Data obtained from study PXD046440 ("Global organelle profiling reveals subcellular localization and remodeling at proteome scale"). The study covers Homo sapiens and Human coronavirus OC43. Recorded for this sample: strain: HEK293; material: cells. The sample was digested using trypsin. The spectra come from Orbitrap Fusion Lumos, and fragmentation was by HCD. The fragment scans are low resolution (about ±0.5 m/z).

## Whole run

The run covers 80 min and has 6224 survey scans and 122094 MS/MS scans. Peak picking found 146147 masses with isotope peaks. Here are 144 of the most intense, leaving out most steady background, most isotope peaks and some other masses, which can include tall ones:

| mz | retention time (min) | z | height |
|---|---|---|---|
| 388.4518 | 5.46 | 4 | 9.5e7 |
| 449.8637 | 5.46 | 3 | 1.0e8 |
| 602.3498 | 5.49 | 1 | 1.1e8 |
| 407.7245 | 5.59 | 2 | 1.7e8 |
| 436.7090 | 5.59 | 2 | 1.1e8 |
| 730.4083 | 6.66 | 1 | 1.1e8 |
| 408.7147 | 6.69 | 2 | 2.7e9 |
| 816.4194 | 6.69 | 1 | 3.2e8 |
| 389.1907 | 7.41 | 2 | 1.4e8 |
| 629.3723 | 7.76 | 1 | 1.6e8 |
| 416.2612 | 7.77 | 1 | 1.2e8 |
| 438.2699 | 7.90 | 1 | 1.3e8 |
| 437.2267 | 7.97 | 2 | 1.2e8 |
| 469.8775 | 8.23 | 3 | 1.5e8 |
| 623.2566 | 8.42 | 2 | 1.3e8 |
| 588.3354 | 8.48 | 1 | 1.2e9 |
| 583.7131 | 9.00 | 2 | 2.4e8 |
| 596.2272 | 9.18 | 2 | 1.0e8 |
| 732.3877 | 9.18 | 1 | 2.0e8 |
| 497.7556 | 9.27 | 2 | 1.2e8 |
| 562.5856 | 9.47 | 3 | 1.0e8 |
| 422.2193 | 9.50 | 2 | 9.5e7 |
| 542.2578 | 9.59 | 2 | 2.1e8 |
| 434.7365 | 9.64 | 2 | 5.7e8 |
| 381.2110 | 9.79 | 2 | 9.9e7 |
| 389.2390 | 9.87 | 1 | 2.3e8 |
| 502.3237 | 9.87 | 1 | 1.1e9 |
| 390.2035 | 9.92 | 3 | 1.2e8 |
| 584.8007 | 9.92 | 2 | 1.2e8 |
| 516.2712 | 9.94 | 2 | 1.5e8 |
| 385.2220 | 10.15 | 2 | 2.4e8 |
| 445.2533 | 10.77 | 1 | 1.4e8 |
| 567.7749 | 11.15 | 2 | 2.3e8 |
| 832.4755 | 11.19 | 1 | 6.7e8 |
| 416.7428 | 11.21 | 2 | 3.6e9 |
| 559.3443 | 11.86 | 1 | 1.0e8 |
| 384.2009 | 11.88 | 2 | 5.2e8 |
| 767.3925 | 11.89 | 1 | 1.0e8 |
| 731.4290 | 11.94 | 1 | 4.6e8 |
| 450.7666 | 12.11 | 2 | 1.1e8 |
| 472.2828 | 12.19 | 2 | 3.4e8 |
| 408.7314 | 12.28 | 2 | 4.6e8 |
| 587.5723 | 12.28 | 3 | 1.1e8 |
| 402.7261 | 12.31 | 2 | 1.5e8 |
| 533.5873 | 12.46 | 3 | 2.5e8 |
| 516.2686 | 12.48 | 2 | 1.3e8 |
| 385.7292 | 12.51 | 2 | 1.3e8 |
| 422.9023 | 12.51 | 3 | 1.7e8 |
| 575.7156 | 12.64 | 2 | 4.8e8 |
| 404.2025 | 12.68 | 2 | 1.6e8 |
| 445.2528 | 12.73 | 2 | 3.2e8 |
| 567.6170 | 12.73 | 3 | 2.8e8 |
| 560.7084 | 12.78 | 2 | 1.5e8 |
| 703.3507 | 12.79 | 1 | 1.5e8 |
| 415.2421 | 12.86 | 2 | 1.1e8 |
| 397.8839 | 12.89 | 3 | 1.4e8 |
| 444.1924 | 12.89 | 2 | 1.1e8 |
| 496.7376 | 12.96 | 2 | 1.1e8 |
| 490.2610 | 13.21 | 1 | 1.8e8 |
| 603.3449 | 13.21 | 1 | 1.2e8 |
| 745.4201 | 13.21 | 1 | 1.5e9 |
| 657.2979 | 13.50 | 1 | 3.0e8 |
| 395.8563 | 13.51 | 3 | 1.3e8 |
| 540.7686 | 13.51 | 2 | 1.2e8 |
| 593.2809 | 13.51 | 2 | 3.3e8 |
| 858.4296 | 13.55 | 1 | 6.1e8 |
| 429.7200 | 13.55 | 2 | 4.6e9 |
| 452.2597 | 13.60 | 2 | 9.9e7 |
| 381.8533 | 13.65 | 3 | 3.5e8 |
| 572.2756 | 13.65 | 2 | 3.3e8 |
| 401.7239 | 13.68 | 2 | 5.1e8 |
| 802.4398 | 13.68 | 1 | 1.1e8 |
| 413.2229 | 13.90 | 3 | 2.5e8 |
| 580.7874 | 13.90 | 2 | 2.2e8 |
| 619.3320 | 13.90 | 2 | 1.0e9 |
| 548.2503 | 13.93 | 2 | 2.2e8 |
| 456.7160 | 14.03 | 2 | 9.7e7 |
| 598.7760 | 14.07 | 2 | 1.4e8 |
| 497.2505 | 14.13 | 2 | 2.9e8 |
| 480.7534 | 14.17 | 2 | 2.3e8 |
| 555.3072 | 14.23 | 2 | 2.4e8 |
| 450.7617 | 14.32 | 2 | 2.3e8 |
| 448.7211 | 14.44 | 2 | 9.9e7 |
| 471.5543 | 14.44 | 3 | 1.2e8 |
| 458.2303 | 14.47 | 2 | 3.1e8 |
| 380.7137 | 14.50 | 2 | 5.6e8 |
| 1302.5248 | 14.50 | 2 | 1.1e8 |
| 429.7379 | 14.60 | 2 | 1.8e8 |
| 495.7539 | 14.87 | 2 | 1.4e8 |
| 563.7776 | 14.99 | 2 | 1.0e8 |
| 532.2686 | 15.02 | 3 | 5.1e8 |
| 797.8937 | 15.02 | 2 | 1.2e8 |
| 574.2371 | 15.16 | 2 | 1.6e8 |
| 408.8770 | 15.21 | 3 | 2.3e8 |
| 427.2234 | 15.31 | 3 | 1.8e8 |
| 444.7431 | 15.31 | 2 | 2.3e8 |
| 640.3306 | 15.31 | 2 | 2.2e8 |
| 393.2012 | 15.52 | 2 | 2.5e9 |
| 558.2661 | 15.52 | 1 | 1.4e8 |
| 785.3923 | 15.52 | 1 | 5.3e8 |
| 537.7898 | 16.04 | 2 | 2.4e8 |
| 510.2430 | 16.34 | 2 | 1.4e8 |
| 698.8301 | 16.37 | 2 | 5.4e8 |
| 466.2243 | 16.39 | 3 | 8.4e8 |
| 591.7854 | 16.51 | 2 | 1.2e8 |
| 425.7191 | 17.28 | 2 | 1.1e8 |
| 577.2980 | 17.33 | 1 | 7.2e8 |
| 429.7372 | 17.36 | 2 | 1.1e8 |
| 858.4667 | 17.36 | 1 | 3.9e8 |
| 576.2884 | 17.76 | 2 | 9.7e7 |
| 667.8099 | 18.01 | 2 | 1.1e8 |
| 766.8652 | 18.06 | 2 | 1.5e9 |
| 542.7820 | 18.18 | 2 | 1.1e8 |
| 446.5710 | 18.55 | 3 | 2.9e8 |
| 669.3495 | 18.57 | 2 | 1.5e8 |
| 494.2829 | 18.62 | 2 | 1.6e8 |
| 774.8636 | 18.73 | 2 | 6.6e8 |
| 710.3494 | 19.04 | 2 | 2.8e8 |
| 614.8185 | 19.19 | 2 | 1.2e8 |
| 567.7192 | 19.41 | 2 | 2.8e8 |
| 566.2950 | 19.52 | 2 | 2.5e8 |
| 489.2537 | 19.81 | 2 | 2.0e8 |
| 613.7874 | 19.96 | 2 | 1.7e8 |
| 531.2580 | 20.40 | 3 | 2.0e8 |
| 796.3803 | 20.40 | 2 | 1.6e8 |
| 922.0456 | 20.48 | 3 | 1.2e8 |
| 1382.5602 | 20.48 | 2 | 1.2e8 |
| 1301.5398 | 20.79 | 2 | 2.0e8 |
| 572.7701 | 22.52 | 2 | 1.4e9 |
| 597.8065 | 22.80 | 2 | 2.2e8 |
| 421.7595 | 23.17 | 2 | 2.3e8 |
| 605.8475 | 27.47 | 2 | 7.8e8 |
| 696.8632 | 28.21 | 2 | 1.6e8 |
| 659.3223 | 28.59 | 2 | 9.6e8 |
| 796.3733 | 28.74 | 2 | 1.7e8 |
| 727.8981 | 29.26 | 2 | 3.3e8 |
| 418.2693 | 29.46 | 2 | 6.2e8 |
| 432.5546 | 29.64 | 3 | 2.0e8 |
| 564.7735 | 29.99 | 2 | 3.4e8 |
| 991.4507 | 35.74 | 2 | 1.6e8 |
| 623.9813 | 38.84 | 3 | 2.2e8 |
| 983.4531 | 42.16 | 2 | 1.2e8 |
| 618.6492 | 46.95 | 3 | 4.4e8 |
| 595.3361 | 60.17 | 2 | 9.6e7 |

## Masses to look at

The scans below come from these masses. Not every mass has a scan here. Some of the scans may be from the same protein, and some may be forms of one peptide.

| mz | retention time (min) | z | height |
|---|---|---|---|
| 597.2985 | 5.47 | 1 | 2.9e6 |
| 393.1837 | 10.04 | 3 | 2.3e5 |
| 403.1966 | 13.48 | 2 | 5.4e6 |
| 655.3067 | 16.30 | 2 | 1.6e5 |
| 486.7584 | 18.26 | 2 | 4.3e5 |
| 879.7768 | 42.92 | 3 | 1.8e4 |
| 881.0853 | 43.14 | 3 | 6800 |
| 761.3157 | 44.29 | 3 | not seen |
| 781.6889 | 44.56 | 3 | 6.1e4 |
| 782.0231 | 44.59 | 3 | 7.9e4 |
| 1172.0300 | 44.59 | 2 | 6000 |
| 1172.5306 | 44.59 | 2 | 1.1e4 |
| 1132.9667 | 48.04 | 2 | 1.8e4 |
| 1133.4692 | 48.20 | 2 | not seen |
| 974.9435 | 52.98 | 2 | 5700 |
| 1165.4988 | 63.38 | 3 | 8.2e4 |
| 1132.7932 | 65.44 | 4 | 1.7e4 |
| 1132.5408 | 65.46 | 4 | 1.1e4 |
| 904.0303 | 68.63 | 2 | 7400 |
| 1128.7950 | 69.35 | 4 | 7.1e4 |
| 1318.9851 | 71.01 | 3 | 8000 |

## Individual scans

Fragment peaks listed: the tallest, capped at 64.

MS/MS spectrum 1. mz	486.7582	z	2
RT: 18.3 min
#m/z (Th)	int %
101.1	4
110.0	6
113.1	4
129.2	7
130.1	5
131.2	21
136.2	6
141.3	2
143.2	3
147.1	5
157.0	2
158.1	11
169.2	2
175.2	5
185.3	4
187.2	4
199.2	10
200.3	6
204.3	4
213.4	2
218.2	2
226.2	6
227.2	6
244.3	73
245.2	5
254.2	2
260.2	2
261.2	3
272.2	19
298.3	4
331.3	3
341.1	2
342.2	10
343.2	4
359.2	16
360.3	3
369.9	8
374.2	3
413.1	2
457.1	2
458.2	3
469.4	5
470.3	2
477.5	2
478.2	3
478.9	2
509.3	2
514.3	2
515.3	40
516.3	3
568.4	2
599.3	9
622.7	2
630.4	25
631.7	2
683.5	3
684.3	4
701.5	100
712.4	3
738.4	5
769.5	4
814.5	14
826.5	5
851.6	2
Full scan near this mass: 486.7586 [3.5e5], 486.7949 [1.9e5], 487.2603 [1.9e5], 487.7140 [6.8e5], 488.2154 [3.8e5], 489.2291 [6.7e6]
Peak labels:
  244.3 y2
  515.3 b5
  359.2 y3 or b4
  342.2 y3-NH3
  129.2 y1-H2O
  226.2 y2-H2O
  147.1 y1
  516.3 b5 13C
  712.4 b7-NH3
  260.2 a3
Peptide matches:
* EASARVDPK: more likely than not
* EAASRVDPK: less likely
From: Solute carrier family 12 member 3 (SLC12A3, P55017), if the peptide is right

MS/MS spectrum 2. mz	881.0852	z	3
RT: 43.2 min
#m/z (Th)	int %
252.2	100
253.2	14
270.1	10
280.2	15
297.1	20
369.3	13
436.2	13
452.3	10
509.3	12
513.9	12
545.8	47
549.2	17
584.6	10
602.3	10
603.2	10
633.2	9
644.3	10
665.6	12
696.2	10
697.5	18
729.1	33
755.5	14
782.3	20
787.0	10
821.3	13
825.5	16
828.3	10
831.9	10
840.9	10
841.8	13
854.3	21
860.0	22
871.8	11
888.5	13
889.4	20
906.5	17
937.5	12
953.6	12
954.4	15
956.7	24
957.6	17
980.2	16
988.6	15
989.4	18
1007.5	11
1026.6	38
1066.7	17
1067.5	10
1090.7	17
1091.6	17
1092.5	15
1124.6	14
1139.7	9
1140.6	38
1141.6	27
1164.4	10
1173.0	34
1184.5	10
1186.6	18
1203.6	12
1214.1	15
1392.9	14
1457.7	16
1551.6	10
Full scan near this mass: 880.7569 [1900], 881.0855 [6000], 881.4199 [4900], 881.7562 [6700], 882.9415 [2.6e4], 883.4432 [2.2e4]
Peak labels: no ion series assigned
Peptide matches: unassigned

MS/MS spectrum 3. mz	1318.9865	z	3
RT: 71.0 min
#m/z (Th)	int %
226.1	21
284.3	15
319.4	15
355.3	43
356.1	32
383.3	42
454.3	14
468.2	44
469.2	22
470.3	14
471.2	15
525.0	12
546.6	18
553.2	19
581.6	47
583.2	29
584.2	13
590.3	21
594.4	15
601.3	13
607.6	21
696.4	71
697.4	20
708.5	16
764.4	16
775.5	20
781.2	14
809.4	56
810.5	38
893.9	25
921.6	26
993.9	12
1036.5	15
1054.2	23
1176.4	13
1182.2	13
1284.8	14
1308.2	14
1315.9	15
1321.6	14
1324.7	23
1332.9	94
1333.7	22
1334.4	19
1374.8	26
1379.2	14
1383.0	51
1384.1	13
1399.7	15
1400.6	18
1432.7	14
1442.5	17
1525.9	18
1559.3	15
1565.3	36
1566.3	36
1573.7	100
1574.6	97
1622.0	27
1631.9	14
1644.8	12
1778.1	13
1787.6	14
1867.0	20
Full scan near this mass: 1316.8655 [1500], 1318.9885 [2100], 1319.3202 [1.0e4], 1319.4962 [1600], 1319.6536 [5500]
Peak labels:
  1573.7 y28 2+
  1332.9 y24 2+
  696.4 b6
  809.4 b7
  1383.0 y25 2+
  810.5 b7 13C
  583.2 b5
  921.6 y16 2+ or y8
  697.4 b6 13C
  1399.7 y12
  1036.5 y9
  454.3 b4
  1284.8 y23 2+
  584.2 b5 13C
  993.9 b18 2+
Peptide matches:
* LDPQELLPWVVPN[+0.9840]NQGIAQEEALHLIDEMDLNGDK: less likely
* LDPQELLPWVVPNNQ[+0.9840]GIAQEEALHLIDEMDLNGDK: less likely
* LDPQELLPWVVPNNQGIAQ[+0.9840]EEALHLIDEMDLNGDK: less likely
* LDPQELLPWVVPNN[+0.9840]QGIAQEEALHLIDEMDLNGDK: less likely
From: Reticulocalbin-2 (RCN2, Q14257), if the peptide is right

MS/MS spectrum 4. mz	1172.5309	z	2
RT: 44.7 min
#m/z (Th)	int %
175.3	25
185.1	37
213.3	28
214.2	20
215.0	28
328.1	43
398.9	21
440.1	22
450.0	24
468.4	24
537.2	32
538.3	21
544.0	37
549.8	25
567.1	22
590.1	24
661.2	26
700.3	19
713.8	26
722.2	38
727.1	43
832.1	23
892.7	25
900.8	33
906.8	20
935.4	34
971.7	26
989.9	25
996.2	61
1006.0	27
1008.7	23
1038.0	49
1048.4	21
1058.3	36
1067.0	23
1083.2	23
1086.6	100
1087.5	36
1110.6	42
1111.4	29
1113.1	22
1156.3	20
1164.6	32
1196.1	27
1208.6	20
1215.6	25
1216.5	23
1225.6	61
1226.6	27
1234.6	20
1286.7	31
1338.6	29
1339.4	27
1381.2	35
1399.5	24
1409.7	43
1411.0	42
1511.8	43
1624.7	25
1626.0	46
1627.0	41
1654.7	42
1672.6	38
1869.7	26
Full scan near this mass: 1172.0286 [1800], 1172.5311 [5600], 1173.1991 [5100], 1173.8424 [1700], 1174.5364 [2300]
Peak labels:
  1225.6 y10
  328.1 b3
  1409.7 y12
  1110.6 y9
  185.1 a2
  537.2 y4
  1111.4 y9 13C
  1338.6 y11
  213.3 b2
  1339.4 y11 13C
  1226.6 y10 13C
  1624.7 y14
  1215.6 b11-H2O
  590.1 b5
  450.0 y3
  1008.7 y17 2+
  1208.6 y10-NH3
Peptide matches:
* VIDFDENTALDDAEEESFRK picked at isotope +1: about even
* VIDFDEN[+0.9840]TALDDAEEESFRK: less likely
From: Reticulocalbin-2 (RCN2, Q14257), if the peptide is right

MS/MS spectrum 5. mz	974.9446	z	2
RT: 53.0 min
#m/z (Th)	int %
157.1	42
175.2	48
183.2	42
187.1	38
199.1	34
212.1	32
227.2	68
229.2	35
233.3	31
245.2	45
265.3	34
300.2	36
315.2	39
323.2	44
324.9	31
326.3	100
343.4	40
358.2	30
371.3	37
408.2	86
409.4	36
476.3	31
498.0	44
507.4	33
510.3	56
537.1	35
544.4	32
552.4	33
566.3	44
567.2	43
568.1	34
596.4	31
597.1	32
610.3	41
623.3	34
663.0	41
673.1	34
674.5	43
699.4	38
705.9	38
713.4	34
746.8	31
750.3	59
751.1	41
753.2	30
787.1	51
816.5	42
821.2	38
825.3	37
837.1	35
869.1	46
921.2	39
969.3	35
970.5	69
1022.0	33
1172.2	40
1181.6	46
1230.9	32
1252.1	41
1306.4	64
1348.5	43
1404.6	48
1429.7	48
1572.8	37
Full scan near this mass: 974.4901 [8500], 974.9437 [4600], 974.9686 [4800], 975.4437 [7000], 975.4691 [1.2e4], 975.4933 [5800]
Peak labels:
  326.3 y3
  408.2 b3
  750.3 y8
  229.2 y2
  265.3 a2
  596.4 y6
Peptide matches:
* YEDLC[+57.0215]AFYHPGVNGPPL: highly likely
From: Proline-rich protein 3 (PRR3, P79522)

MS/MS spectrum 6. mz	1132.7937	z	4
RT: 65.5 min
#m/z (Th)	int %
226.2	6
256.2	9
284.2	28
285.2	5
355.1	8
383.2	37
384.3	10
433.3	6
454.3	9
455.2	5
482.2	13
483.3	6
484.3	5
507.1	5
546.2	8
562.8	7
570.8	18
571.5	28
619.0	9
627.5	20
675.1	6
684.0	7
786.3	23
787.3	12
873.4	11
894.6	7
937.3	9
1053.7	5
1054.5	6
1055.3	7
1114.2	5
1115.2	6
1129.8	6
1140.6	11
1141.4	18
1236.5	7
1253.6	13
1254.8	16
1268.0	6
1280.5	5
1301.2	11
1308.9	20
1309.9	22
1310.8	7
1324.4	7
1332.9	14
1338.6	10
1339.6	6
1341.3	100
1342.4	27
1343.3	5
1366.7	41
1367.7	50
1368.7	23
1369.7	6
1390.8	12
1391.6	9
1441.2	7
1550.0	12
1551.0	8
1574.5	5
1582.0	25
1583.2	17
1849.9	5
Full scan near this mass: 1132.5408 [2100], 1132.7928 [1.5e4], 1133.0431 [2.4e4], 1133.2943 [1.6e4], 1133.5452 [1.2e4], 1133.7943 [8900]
Peak labels:
  1341.3 y24 2+
  1366.7 b12
  1582.0 y28 2+
  786.3 b7
  627.5 b11 2+
  570.8 b10 2+
  1253.6 b11
  787.3 b7 13C
  1390.8 y25 2+
  1140.6 b10
  1338.6 a12
  937.3 y8
  546.2 y5
  684.0 b12 2+
  1324.4 y35 3+
  894.6 y24 3+
  433.3 y4
  1114.2 y20 2+
Peptide matches:
* DNDGRLDPQELLPWVVPN[+0.9840]NQGIAQEEALHLIDEM[+15.9949]DLNGDK: less likely
* DNDGRLDPQELLPWVVPNN[+0.9840]QGIAQEEALHLIDEM[+15.9949]DLNGDK: less likely
* DNDGRLDPQELLPWVVPNNQ[+0.9840]GIAQEEALHLIDEM[+15.9949]DLNGDK: less likely
* DNDGRLDPQELLPWVVPNNQGIAQ[+0.9840]EEALHLIDEM[+15.9949]DLNGDK: less likely
From: Reticulocalbin-2 (RCN2, Q14257), if the peptide is right

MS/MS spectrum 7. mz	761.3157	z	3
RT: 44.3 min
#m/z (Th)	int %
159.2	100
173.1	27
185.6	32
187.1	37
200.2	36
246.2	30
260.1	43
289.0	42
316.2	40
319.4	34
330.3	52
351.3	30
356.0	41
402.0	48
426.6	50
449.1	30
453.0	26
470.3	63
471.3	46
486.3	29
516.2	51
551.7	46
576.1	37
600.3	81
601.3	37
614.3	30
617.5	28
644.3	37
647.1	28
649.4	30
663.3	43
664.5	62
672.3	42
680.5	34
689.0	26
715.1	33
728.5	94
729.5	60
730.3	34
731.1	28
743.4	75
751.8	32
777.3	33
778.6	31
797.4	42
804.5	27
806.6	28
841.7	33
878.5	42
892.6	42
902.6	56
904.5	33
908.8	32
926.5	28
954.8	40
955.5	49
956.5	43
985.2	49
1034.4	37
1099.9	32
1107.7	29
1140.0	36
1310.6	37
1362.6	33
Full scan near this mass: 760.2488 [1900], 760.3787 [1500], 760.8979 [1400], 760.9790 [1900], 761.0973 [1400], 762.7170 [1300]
Peak labels:
  159.2 imm. W
  728.5 y5
  600.3 y4
  955.5 y7
  289.0 a3
  601.3 y4 13C
  1034.4 b9
  777.3 b13 2+
  1362.6 y10
  841.7 b14 2+
Peptide matches:
* NSDDTVTWDEYNIQM[+15.9949]YDR picked at isotope +1: highly likely
From: Reticulocalbin-2 (RCN2, Q14257)

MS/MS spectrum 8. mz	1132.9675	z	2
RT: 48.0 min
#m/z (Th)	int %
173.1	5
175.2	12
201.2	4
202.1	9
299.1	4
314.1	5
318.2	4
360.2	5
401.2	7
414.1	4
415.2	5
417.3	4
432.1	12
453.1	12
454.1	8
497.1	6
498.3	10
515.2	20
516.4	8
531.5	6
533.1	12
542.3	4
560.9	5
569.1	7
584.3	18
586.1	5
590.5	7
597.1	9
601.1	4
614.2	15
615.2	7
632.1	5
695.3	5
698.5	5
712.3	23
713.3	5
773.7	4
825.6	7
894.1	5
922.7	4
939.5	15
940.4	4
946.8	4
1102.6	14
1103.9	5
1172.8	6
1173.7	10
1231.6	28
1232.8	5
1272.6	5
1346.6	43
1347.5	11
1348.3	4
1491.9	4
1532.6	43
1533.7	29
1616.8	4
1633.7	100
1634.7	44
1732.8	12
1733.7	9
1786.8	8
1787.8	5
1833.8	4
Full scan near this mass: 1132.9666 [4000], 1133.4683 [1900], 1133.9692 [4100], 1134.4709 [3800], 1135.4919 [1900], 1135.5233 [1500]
Peak labels:
  1633.7 y12
  1634.7 y12 13C
  1346.6 y10
  1532.6 y11
  1533.7 y11 13C
  1231.6 y9
  712.3 y5
  515.2 b5-H2O
  584.3 y4
  939.5 y7
  614.2 b6-H2O
  1102.6 y8
  432.1 b4
  533.1 b5
  1732.8 y13
  175.2 y1
  453.1 y3
  1347.5 y10 13C
  202.1 b2
  1733.7 y13 13C
  825.6 y6
  415.2 b4-NH3
  695.3 y5-NH3
  713.3 y5 13C
  632.1 b6
  940.4 y7 13C
  299.1 b3-H2O
  1616.8 y12-NH3
  414.1 b4-H2O
  1833.8 y14
Peptide matches:
* NSDDTVTWDEYNIQMYDR: almost certain
From: Reticulocalbin-2 (RCN2, Q14257)

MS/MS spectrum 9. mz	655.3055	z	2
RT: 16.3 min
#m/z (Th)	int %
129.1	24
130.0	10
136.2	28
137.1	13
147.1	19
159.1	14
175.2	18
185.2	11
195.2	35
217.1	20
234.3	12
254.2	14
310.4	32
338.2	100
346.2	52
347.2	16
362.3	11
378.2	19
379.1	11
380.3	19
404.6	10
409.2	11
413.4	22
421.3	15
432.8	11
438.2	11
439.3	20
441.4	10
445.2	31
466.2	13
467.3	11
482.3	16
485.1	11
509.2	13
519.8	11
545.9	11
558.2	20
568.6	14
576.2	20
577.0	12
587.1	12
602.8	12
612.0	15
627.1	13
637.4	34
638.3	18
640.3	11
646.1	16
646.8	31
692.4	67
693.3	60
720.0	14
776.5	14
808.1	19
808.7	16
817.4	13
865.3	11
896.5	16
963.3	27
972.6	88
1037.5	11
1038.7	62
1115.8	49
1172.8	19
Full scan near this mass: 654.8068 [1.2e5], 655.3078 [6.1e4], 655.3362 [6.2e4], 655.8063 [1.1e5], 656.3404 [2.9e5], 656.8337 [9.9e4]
Peak labels:
  1115.8 y12
  195.2 b2
  445.2 y5
  378.2 a5
  1172.8 y13
  175.2 y1
  159.1 imm. W
  817.4 y8
  587.1 y13 2+
  865.3 b9
Peptide matches:
* HGPGGSAWDGVGGR: highly likely
From: Regulator of G-protein signaling 12 (RGS12, O14924)

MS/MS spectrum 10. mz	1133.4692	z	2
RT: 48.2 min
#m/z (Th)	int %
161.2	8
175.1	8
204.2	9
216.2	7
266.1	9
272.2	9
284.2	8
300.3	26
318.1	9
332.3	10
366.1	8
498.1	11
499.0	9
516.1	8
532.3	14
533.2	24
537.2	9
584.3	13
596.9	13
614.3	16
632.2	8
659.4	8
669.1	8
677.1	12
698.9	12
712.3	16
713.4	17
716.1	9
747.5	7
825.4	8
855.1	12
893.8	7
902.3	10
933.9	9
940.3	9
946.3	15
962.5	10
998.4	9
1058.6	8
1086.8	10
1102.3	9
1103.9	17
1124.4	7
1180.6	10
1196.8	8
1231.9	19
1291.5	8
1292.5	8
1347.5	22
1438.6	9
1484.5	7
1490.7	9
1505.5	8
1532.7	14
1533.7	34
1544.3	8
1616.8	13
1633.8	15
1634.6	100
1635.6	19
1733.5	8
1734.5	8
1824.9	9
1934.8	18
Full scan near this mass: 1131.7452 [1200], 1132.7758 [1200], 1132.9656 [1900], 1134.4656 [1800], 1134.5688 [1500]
Peak labels:
  1634.6 y12
  1533.7 y11
  300.3 b3-NH3
  533.2 b5
  1347.5 y10
  1635.6 y12 13C
  614.3 b6-H2O
  712.3 y5
  1616.8 y12-H2O
  584.3 y4
  902.3 b8-NH3
  940.3 y7
  272.2 y2-H2O
  175.1 y1
  1734.5 y13 13C
  825.4 y6
  632.2 b6
  516.1 b5-NH3
  1733.5 y13
  1124.4 prec-H2O 2+
Peptide matches:
* NSDDTVTWDEYN[+0.9840]IQMYDR: less likely
From: Reticulocalbin-2 (RCN2, Q14257), if the peptide is right

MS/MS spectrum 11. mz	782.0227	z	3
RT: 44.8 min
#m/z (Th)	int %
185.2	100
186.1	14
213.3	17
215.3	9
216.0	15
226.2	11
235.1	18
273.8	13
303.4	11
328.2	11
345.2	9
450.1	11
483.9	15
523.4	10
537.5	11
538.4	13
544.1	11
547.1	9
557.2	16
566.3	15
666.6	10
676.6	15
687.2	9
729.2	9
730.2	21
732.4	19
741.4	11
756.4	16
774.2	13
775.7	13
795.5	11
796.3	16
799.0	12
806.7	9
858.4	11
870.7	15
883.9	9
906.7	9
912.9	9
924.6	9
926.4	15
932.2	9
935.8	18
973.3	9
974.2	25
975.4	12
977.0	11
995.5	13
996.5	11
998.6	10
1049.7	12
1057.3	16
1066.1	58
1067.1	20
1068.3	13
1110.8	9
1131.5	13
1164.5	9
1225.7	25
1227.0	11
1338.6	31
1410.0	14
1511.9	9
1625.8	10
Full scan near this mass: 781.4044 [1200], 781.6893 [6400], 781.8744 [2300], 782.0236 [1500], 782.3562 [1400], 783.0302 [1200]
Peak labels:
  185.2 a2
  1066.1 y18 2+
  1338.6 y11
  1225.7 y10
  213.3 b2
  995.5 y8
  328.2 b3
  795.5 y6
  537.5 y4
  303.4 y2
  666.6 y5
  1110.8 y9
  924.6 y7
Peptide matches:
* VIDFDENTALDDAEEESFRK picked at isotope +1: about even
* VIDFDEN[+0.9840]TALDDAEEESFRK: less likely
From: Reticulocalbin-2 (RCN2, Q14257), if the peptide is right

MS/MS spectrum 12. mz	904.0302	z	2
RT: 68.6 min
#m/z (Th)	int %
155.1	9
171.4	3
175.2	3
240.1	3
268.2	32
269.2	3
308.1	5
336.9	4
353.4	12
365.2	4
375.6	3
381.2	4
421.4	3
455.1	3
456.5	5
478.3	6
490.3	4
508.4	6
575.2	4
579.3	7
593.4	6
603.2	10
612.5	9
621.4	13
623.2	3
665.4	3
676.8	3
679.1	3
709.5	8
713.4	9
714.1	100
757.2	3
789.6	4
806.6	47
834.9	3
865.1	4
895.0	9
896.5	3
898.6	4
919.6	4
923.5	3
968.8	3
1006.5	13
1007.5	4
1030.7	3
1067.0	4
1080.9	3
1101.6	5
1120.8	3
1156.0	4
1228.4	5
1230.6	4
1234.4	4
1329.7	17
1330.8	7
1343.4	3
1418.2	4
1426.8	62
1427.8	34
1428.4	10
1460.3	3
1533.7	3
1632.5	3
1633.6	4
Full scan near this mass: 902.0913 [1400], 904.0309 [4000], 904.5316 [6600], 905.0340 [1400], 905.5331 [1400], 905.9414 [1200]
Peak labels:
  714.1 y13 2+
  1426.8 y13
  806.6 y7
  1427.8 y13 13C
  268.2 b3
  1329.7 y12
  1006.5 y9
  612.5 y5
  155.1 b2
  895.0 prec-H2O 2+
  709.5 y6
  1330.8 y12 13C
  478.3 b5
  1101.6 y10-H2O
  919.6 y8
  381.2 b4
  1007.5 y9 13C
  665.4 y12 2+
  240.1 a3
  175.2 y1
Peptide matches:
* GPLIPPLLSLPPPPWGR: almost certain
From: Proline-rich protein 3 (PRR3, P79522)

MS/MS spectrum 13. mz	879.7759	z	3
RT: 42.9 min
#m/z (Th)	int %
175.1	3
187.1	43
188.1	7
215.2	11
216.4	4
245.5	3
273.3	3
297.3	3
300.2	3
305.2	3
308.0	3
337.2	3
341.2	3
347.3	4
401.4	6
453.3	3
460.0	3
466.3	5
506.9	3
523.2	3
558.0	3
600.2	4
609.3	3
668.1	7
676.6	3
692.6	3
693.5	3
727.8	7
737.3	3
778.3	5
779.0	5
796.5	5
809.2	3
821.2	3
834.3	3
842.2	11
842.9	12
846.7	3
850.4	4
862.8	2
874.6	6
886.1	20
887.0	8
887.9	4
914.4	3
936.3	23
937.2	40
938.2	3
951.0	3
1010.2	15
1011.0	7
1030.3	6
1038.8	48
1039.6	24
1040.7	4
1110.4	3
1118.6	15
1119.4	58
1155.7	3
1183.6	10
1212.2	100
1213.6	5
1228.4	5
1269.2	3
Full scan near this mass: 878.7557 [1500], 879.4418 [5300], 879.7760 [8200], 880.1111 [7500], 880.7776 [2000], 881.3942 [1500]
Peak labels:
  1212.2 y23 2+
  1119.4 y21 2+
  187.1 a2
  937.2 y18 2+
  842.9 y16 2+
  215.2 b2
  1183.6 y22 2+
  401.4 b4
  779.0 y15 2+
  600.2 b6-H2O
  175.1 y1
  305.2 y2-NH3
Peptide matches:
* TLGEC[+57.0215]GFTSQTARPQ[+0.9840]APATVGLAFR: about even
* TLGEC[+57.0215]GFTSQTARPQAPATVGLAFR picked at isotope +1: less likely
* TLGEC[+57.0215]GFTSQ[+0.9840]TARPQAPATVGLAFR: less likely
From: Elongin-B (ELOB, Q15370)

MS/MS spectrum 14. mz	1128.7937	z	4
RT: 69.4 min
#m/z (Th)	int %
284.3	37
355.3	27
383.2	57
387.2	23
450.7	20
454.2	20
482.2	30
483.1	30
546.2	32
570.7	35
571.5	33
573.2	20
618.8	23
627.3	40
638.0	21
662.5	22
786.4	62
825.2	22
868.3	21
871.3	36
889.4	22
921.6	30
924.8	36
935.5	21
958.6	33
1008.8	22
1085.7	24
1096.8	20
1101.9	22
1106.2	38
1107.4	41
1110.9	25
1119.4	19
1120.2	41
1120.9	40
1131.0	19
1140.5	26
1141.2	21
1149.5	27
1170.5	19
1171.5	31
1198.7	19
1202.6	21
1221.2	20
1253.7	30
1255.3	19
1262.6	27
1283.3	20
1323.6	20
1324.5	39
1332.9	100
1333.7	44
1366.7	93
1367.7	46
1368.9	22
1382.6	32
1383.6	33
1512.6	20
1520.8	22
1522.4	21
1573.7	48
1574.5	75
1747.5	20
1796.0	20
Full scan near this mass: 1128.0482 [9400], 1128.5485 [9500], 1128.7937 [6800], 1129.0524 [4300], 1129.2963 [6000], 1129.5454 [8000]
Peak labels:
  1332.9 y24 2+
  1366.7 b12
  786.4 b7
  1573.7 y28 2+
  1367.7 b12 13C
  627.3 b11 2+
  1106.2 y20 2+
  924.8 b16 2+
  570.7 b10 2+
  546.2 y5
  1382.6 y25 2+
  921.6 y8
  1253.7 b11
  1149.5 y10
  1262.6 y11
  1140.5 b10
  889.4 y24 3+
  1512.6 y13
  1170.5 y21 2+
Peptide matches:
* DNDGRLDPQELLPWVVPNNQ[+0.9840]GIAQEEALHLIDEMDLNGDK: less likely
* DNDGRLDPQELLPWVVPNNQGIAQEEALHLIDEMDLNGDK picked at isotope +1: less likely
* DNDGRLDPQELLPWVVPN[+0.9840]NQGIAQEEALHLIDEMDLNGDK: less likely
* DNDGRLDPQELLPWVVPNNQGIAQ[+0.9840]EEALHLIDEMDLNGDK: less likely
From: Reticulocalbin-2 (RCN2, Q14257), if the peptide is right

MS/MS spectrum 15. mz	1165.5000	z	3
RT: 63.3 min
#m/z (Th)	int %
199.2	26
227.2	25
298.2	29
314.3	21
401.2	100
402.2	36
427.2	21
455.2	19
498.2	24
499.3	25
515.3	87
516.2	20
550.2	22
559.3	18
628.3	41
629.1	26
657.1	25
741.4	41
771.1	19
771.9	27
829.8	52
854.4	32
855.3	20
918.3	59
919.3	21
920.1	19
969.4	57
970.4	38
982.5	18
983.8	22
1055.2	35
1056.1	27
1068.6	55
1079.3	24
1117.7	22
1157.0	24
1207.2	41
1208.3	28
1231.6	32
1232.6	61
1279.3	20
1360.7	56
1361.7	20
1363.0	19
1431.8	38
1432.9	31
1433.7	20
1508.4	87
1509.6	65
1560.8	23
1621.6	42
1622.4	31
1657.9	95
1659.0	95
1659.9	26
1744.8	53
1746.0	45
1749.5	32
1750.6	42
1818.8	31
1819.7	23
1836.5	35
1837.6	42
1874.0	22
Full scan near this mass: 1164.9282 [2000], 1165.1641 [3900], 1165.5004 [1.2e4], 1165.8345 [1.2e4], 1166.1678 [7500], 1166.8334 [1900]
Peak labels:
  401.2 y3
  1659.0 y14 13C
  1657.9 y14
  1508.4 b13
  515.3 y4
  1509.6 b13 13C
  918.3 b8
  969.4 y8
  1360.7 y11
  1068.6 y9
  1744.8 y15
  1746.0 y15 13C
  1837.6 b16 13C
  1621.6 b14 or y28 2+
  1750.6 b15 13C
  741.4 y6
  628.3 y5
  1207.2 b10
  970.4 y8 13C
  1431.8 y12
  402.2 y3 13C
  1836.5 b16
  854.4 y7
  1231.6 y10
  1749.5 b15
  1432.9 y12 13C
  1208.3 b10 13C
  657.1 b6
  498.2 y4-NH3
  1560.8 y13
  427.2 a4
  919.3 b8 13C
  1361.7 y11 13C
  516.2 y4 13C
  855.3 y7 13C
  771.1 b7
  455.2 b4
Peptide matches:
* HDDSSDNFC[+57.0215]EADDIQSPEAEYVDLLLNPER picked at isotope +1: about even
* HDDSSDN[+0.9840]FC[+57.0215]EADDIQSPEAEYVDLLLNPER: less likely
* HDDSSDNFC[+57.0215]EADDIQ[+0.9840]SPEAEYVDLLLNPER: less likely
From: ERO1-like protein alpha (ERO1A, Q96HE7)

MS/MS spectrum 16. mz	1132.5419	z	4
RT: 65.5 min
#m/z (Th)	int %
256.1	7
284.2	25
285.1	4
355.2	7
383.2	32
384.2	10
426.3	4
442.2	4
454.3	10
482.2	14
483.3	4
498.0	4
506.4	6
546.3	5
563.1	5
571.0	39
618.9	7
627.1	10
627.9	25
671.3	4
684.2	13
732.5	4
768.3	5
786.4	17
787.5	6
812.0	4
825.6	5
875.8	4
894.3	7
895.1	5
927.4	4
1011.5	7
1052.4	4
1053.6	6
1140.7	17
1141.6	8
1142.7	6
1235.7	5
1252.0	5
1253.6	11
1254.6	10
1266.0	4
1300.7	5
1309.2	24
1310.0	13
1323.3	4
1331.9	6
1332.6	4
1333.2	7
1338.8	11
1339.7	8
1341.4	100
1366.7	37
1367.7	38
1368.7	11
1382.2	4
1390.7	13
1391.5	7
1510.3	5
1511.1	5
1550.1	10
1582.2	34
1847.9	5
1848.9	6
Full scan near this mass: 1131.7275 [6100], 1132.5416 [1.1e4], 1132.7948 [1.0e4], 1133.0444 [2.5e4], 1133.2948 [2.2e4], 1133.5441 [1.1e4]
Peak labels:
  571.0 b10 2+
  1367.7 b12 13C
  1366.7 b12
  786.4 b7
  1140.7 b10
  684.2 b12 2+
  1253.6 b11
  1338.8 a12
  1254.6 b11 13C
  627.1 b11 2+
  1141.6 b10 13C
  1011.5 b9
  894.3 y24 3+
  1848.9 b16 13C
  787.5 b7 13C
  506.4 b9 2+
  546.3 y5
  1847.9 b16
  825.6 b14 2+
  768.3 b7-H2O
  442.2 b8 2+
  732.5 b13 2+
  1052.4 y9
  671.3 b6
  927.4 y25 3+
Peptide matches:
* DNDGRLDPQELLPWVVPNNQGIAQEEALHLIDEM[+15.9949]DLNGDK: highly likely
From: Reticulocalbin-2 (RCN2, Q14257)

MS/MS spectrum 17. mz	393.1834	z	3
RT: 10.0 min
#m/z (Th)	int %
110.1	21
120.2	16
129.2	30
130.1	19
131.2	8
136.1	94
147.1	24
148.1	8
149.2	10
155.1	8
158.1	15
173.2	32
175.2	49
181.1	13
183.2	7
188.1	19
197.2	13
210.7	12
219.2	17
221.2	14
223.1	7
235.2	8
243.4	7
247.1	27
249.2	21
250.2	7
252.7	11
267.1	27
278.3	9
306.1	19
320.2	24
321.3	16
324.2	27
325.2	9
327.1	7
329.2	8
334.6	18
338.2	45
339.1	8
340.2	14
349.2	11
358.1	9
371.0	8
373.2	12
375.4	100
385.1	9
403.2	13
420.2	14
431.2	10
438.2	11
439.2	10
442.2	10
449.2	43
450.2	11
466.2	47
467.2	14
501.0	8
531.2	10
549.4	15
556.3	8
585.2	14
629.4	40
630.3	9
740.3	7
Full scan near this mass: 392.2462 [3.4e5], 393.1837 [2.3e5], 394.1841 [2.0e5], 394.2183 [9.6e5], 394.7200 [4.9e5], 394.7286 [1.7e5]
Peak labels:
  136.1 imm. Y
  175.2 y1
  466.2 y3
  338.2 y2
  449.2 y3-NH3
  629.4 y4
  324.2 b3
  267.1 b2
  320.2 y2-H2O
  249.2 b2-H2O
  110.1 imm. H
  306.1 b3-H2O
  158.1 y1-NH3
  549.4 b5
  467.2 y3 13C
  403.2 b4-H2O
  450.2 y3-NH3 13C
  630.3 y4 13C
  740.3 y5-NH3
Peptide matches:
* EHGPQYQYR: almost certain
From: Signal-induced proliferation-associated 1-like protein 3 (SIPA1L3, O60292)

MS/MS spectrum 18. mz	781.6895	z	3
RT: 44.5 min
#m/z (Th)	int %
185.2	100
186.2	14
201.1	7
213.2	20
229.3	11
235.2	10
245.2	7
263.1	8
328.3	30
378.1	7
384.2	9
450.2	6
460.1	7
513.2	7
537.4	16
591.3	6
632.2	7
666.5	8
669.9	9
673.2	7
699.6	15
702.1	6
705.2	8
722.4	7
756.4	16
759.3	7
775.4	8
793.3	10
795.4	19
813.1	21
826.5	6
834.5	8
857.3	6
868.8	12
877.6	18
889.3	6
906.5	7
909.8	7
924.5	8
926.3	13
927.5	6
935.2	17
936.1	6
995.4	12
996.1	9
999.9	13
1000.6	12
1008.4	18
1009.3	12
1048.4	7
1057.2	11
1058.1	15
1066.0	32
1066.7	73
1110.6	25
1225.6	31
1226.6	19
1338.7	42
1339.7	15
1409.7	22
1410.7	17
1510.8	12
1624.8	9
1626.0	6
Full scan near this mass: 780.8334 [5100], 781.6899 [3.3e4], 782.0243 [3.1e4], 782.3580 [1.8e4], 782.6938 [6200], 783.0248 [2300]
Peak labels:
  185.2 a2
  1338.7 y11
  1066.0 y18 2+
  1225.6 y10
  328.3 b3
  1110.6 y9
  1409.7 y12
  813.1 y14 2+
  213.2 b2
  1226.6 y10 13C
  795.4 y6
  1008.4 y17 2+
  877.6 y15 2+
  935.2 y16 2+
  1410.7 y12 13C
  537.4 y4
  1339.7 y11 13C
  1510.8 y13
  995.4 y8
  1057.2 y18-H2O 2+
  669.9 y11 2+
  1624.8 y14
  705.2 y12 2+ or y18-H2O 3+
  924.5 y7
  666.5 y5
  450.2 y3
Peptide matches:
* VIDFDENTALDDAEEESFRK: almost certain
From: Reticulocalbin-2 (RCN2, Q14257)

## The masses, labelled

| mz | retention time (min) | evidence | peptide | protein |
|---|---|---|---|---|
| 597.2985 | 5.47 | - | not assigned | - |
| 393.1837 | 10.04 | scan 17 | EHGPQYQYR | SIPA1L3 |
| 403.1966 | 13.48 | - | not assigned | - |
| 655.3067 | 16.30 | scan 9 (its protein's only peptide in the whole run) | HGPGGSAWDGVGGR | RGS12 (rests on one peptide) |
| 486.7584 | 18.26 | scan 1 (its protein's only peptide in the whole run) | EASARVDPK (uncertain) | SLC12A3, if the peptide is right (rests on one peptide) |
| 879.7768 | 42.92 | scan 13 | TLGEC[+57.0215]GFTSQTARPQ[+0.9840]APATVGLAFR (modification uncertain) | ELOB |
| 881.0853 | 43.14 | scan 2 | not assigned | - |
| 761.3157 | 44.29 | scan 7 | NSDDTVTWDEYNIQM[+15.9949]YDR picked at isotope +1 | RCN2 |
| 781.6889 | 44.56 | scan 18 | VIDFDENTALDDAEEESFRK | RCN2 |
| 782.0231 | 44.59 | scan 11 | VIDFDENTALDDAEEESFRK picked at isotope +1 (uncertain) | RCN2, if the peptide is right |
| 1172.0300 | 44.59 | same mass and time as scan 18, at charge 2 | VIDFDENTALDDAEEESFRK | RCN2 |
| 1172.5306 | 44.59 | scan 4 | VIDFDENTALDDAEEESFRK picked at isotope +1 (only a guess) | RCN2, if the peptide is right |
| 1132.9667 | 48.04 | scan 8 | NSDDTVTWDEYNIQMYDR | RCN2 |
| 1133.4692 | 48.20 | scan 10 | NSDDTVTWDEYN[+0.9840]IQMYDR (only a guess) | RCN2, if the peptide is right |
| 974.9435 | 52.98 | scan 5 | YEDLC[+57.0215]AFYHPGVNGPPL | PRR3 |
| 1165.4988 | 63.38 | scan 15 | HDDSSDNFC[+57.0215]EADDIQSPEAEYVDLLLNPER picked at isotope +1 (modification uncertain) | ERO1A |
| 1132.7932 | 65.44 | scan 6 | DNDGRLDPQELLPWVVPN[+0.9840]NQGIAQEEALHLIDEM[+15.9949]DLNGDK (only a guess) | RCN2, if the peptide is right |
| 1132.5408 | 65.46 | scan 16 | DNDGRLDPQELLPWVVPNNQGIAQEEALHLIDEM[+15.9949]DLNGDK | RCN2 |
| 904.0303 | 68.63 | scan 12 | GPLIPPLLSLPPPPWGR | PRR3 |
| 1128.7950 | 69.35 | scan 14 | DNDGRLDPQELLPWVVPNNQ[+0.9840]GIAQEEALHLIDEMDLNGDK (only a guess) | RCN2, if the peptide is right |
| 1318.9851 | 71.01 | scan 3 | LDPQELLPWVVPN[+0.9840]NQGIAQEEALHLIDEMDLNGDK (only a guess) | RCN2, if the peptide is right |

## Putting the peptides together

- Scans 5 and 12: 2 peptides of Proline-rich protein 3 (PRR3, P79522). These scans cover residues 67-83 and 172-188 of its 188 residues.
- Scans 7, 8, 16 and 18: 3 peptides of Reticulocalbin-2 (RCN2, Q14257). These scans cover residues 112-149 and 242-281 of its 317 residues. Scans 3, 4, 6, 10, 11 and 14 may belong here too.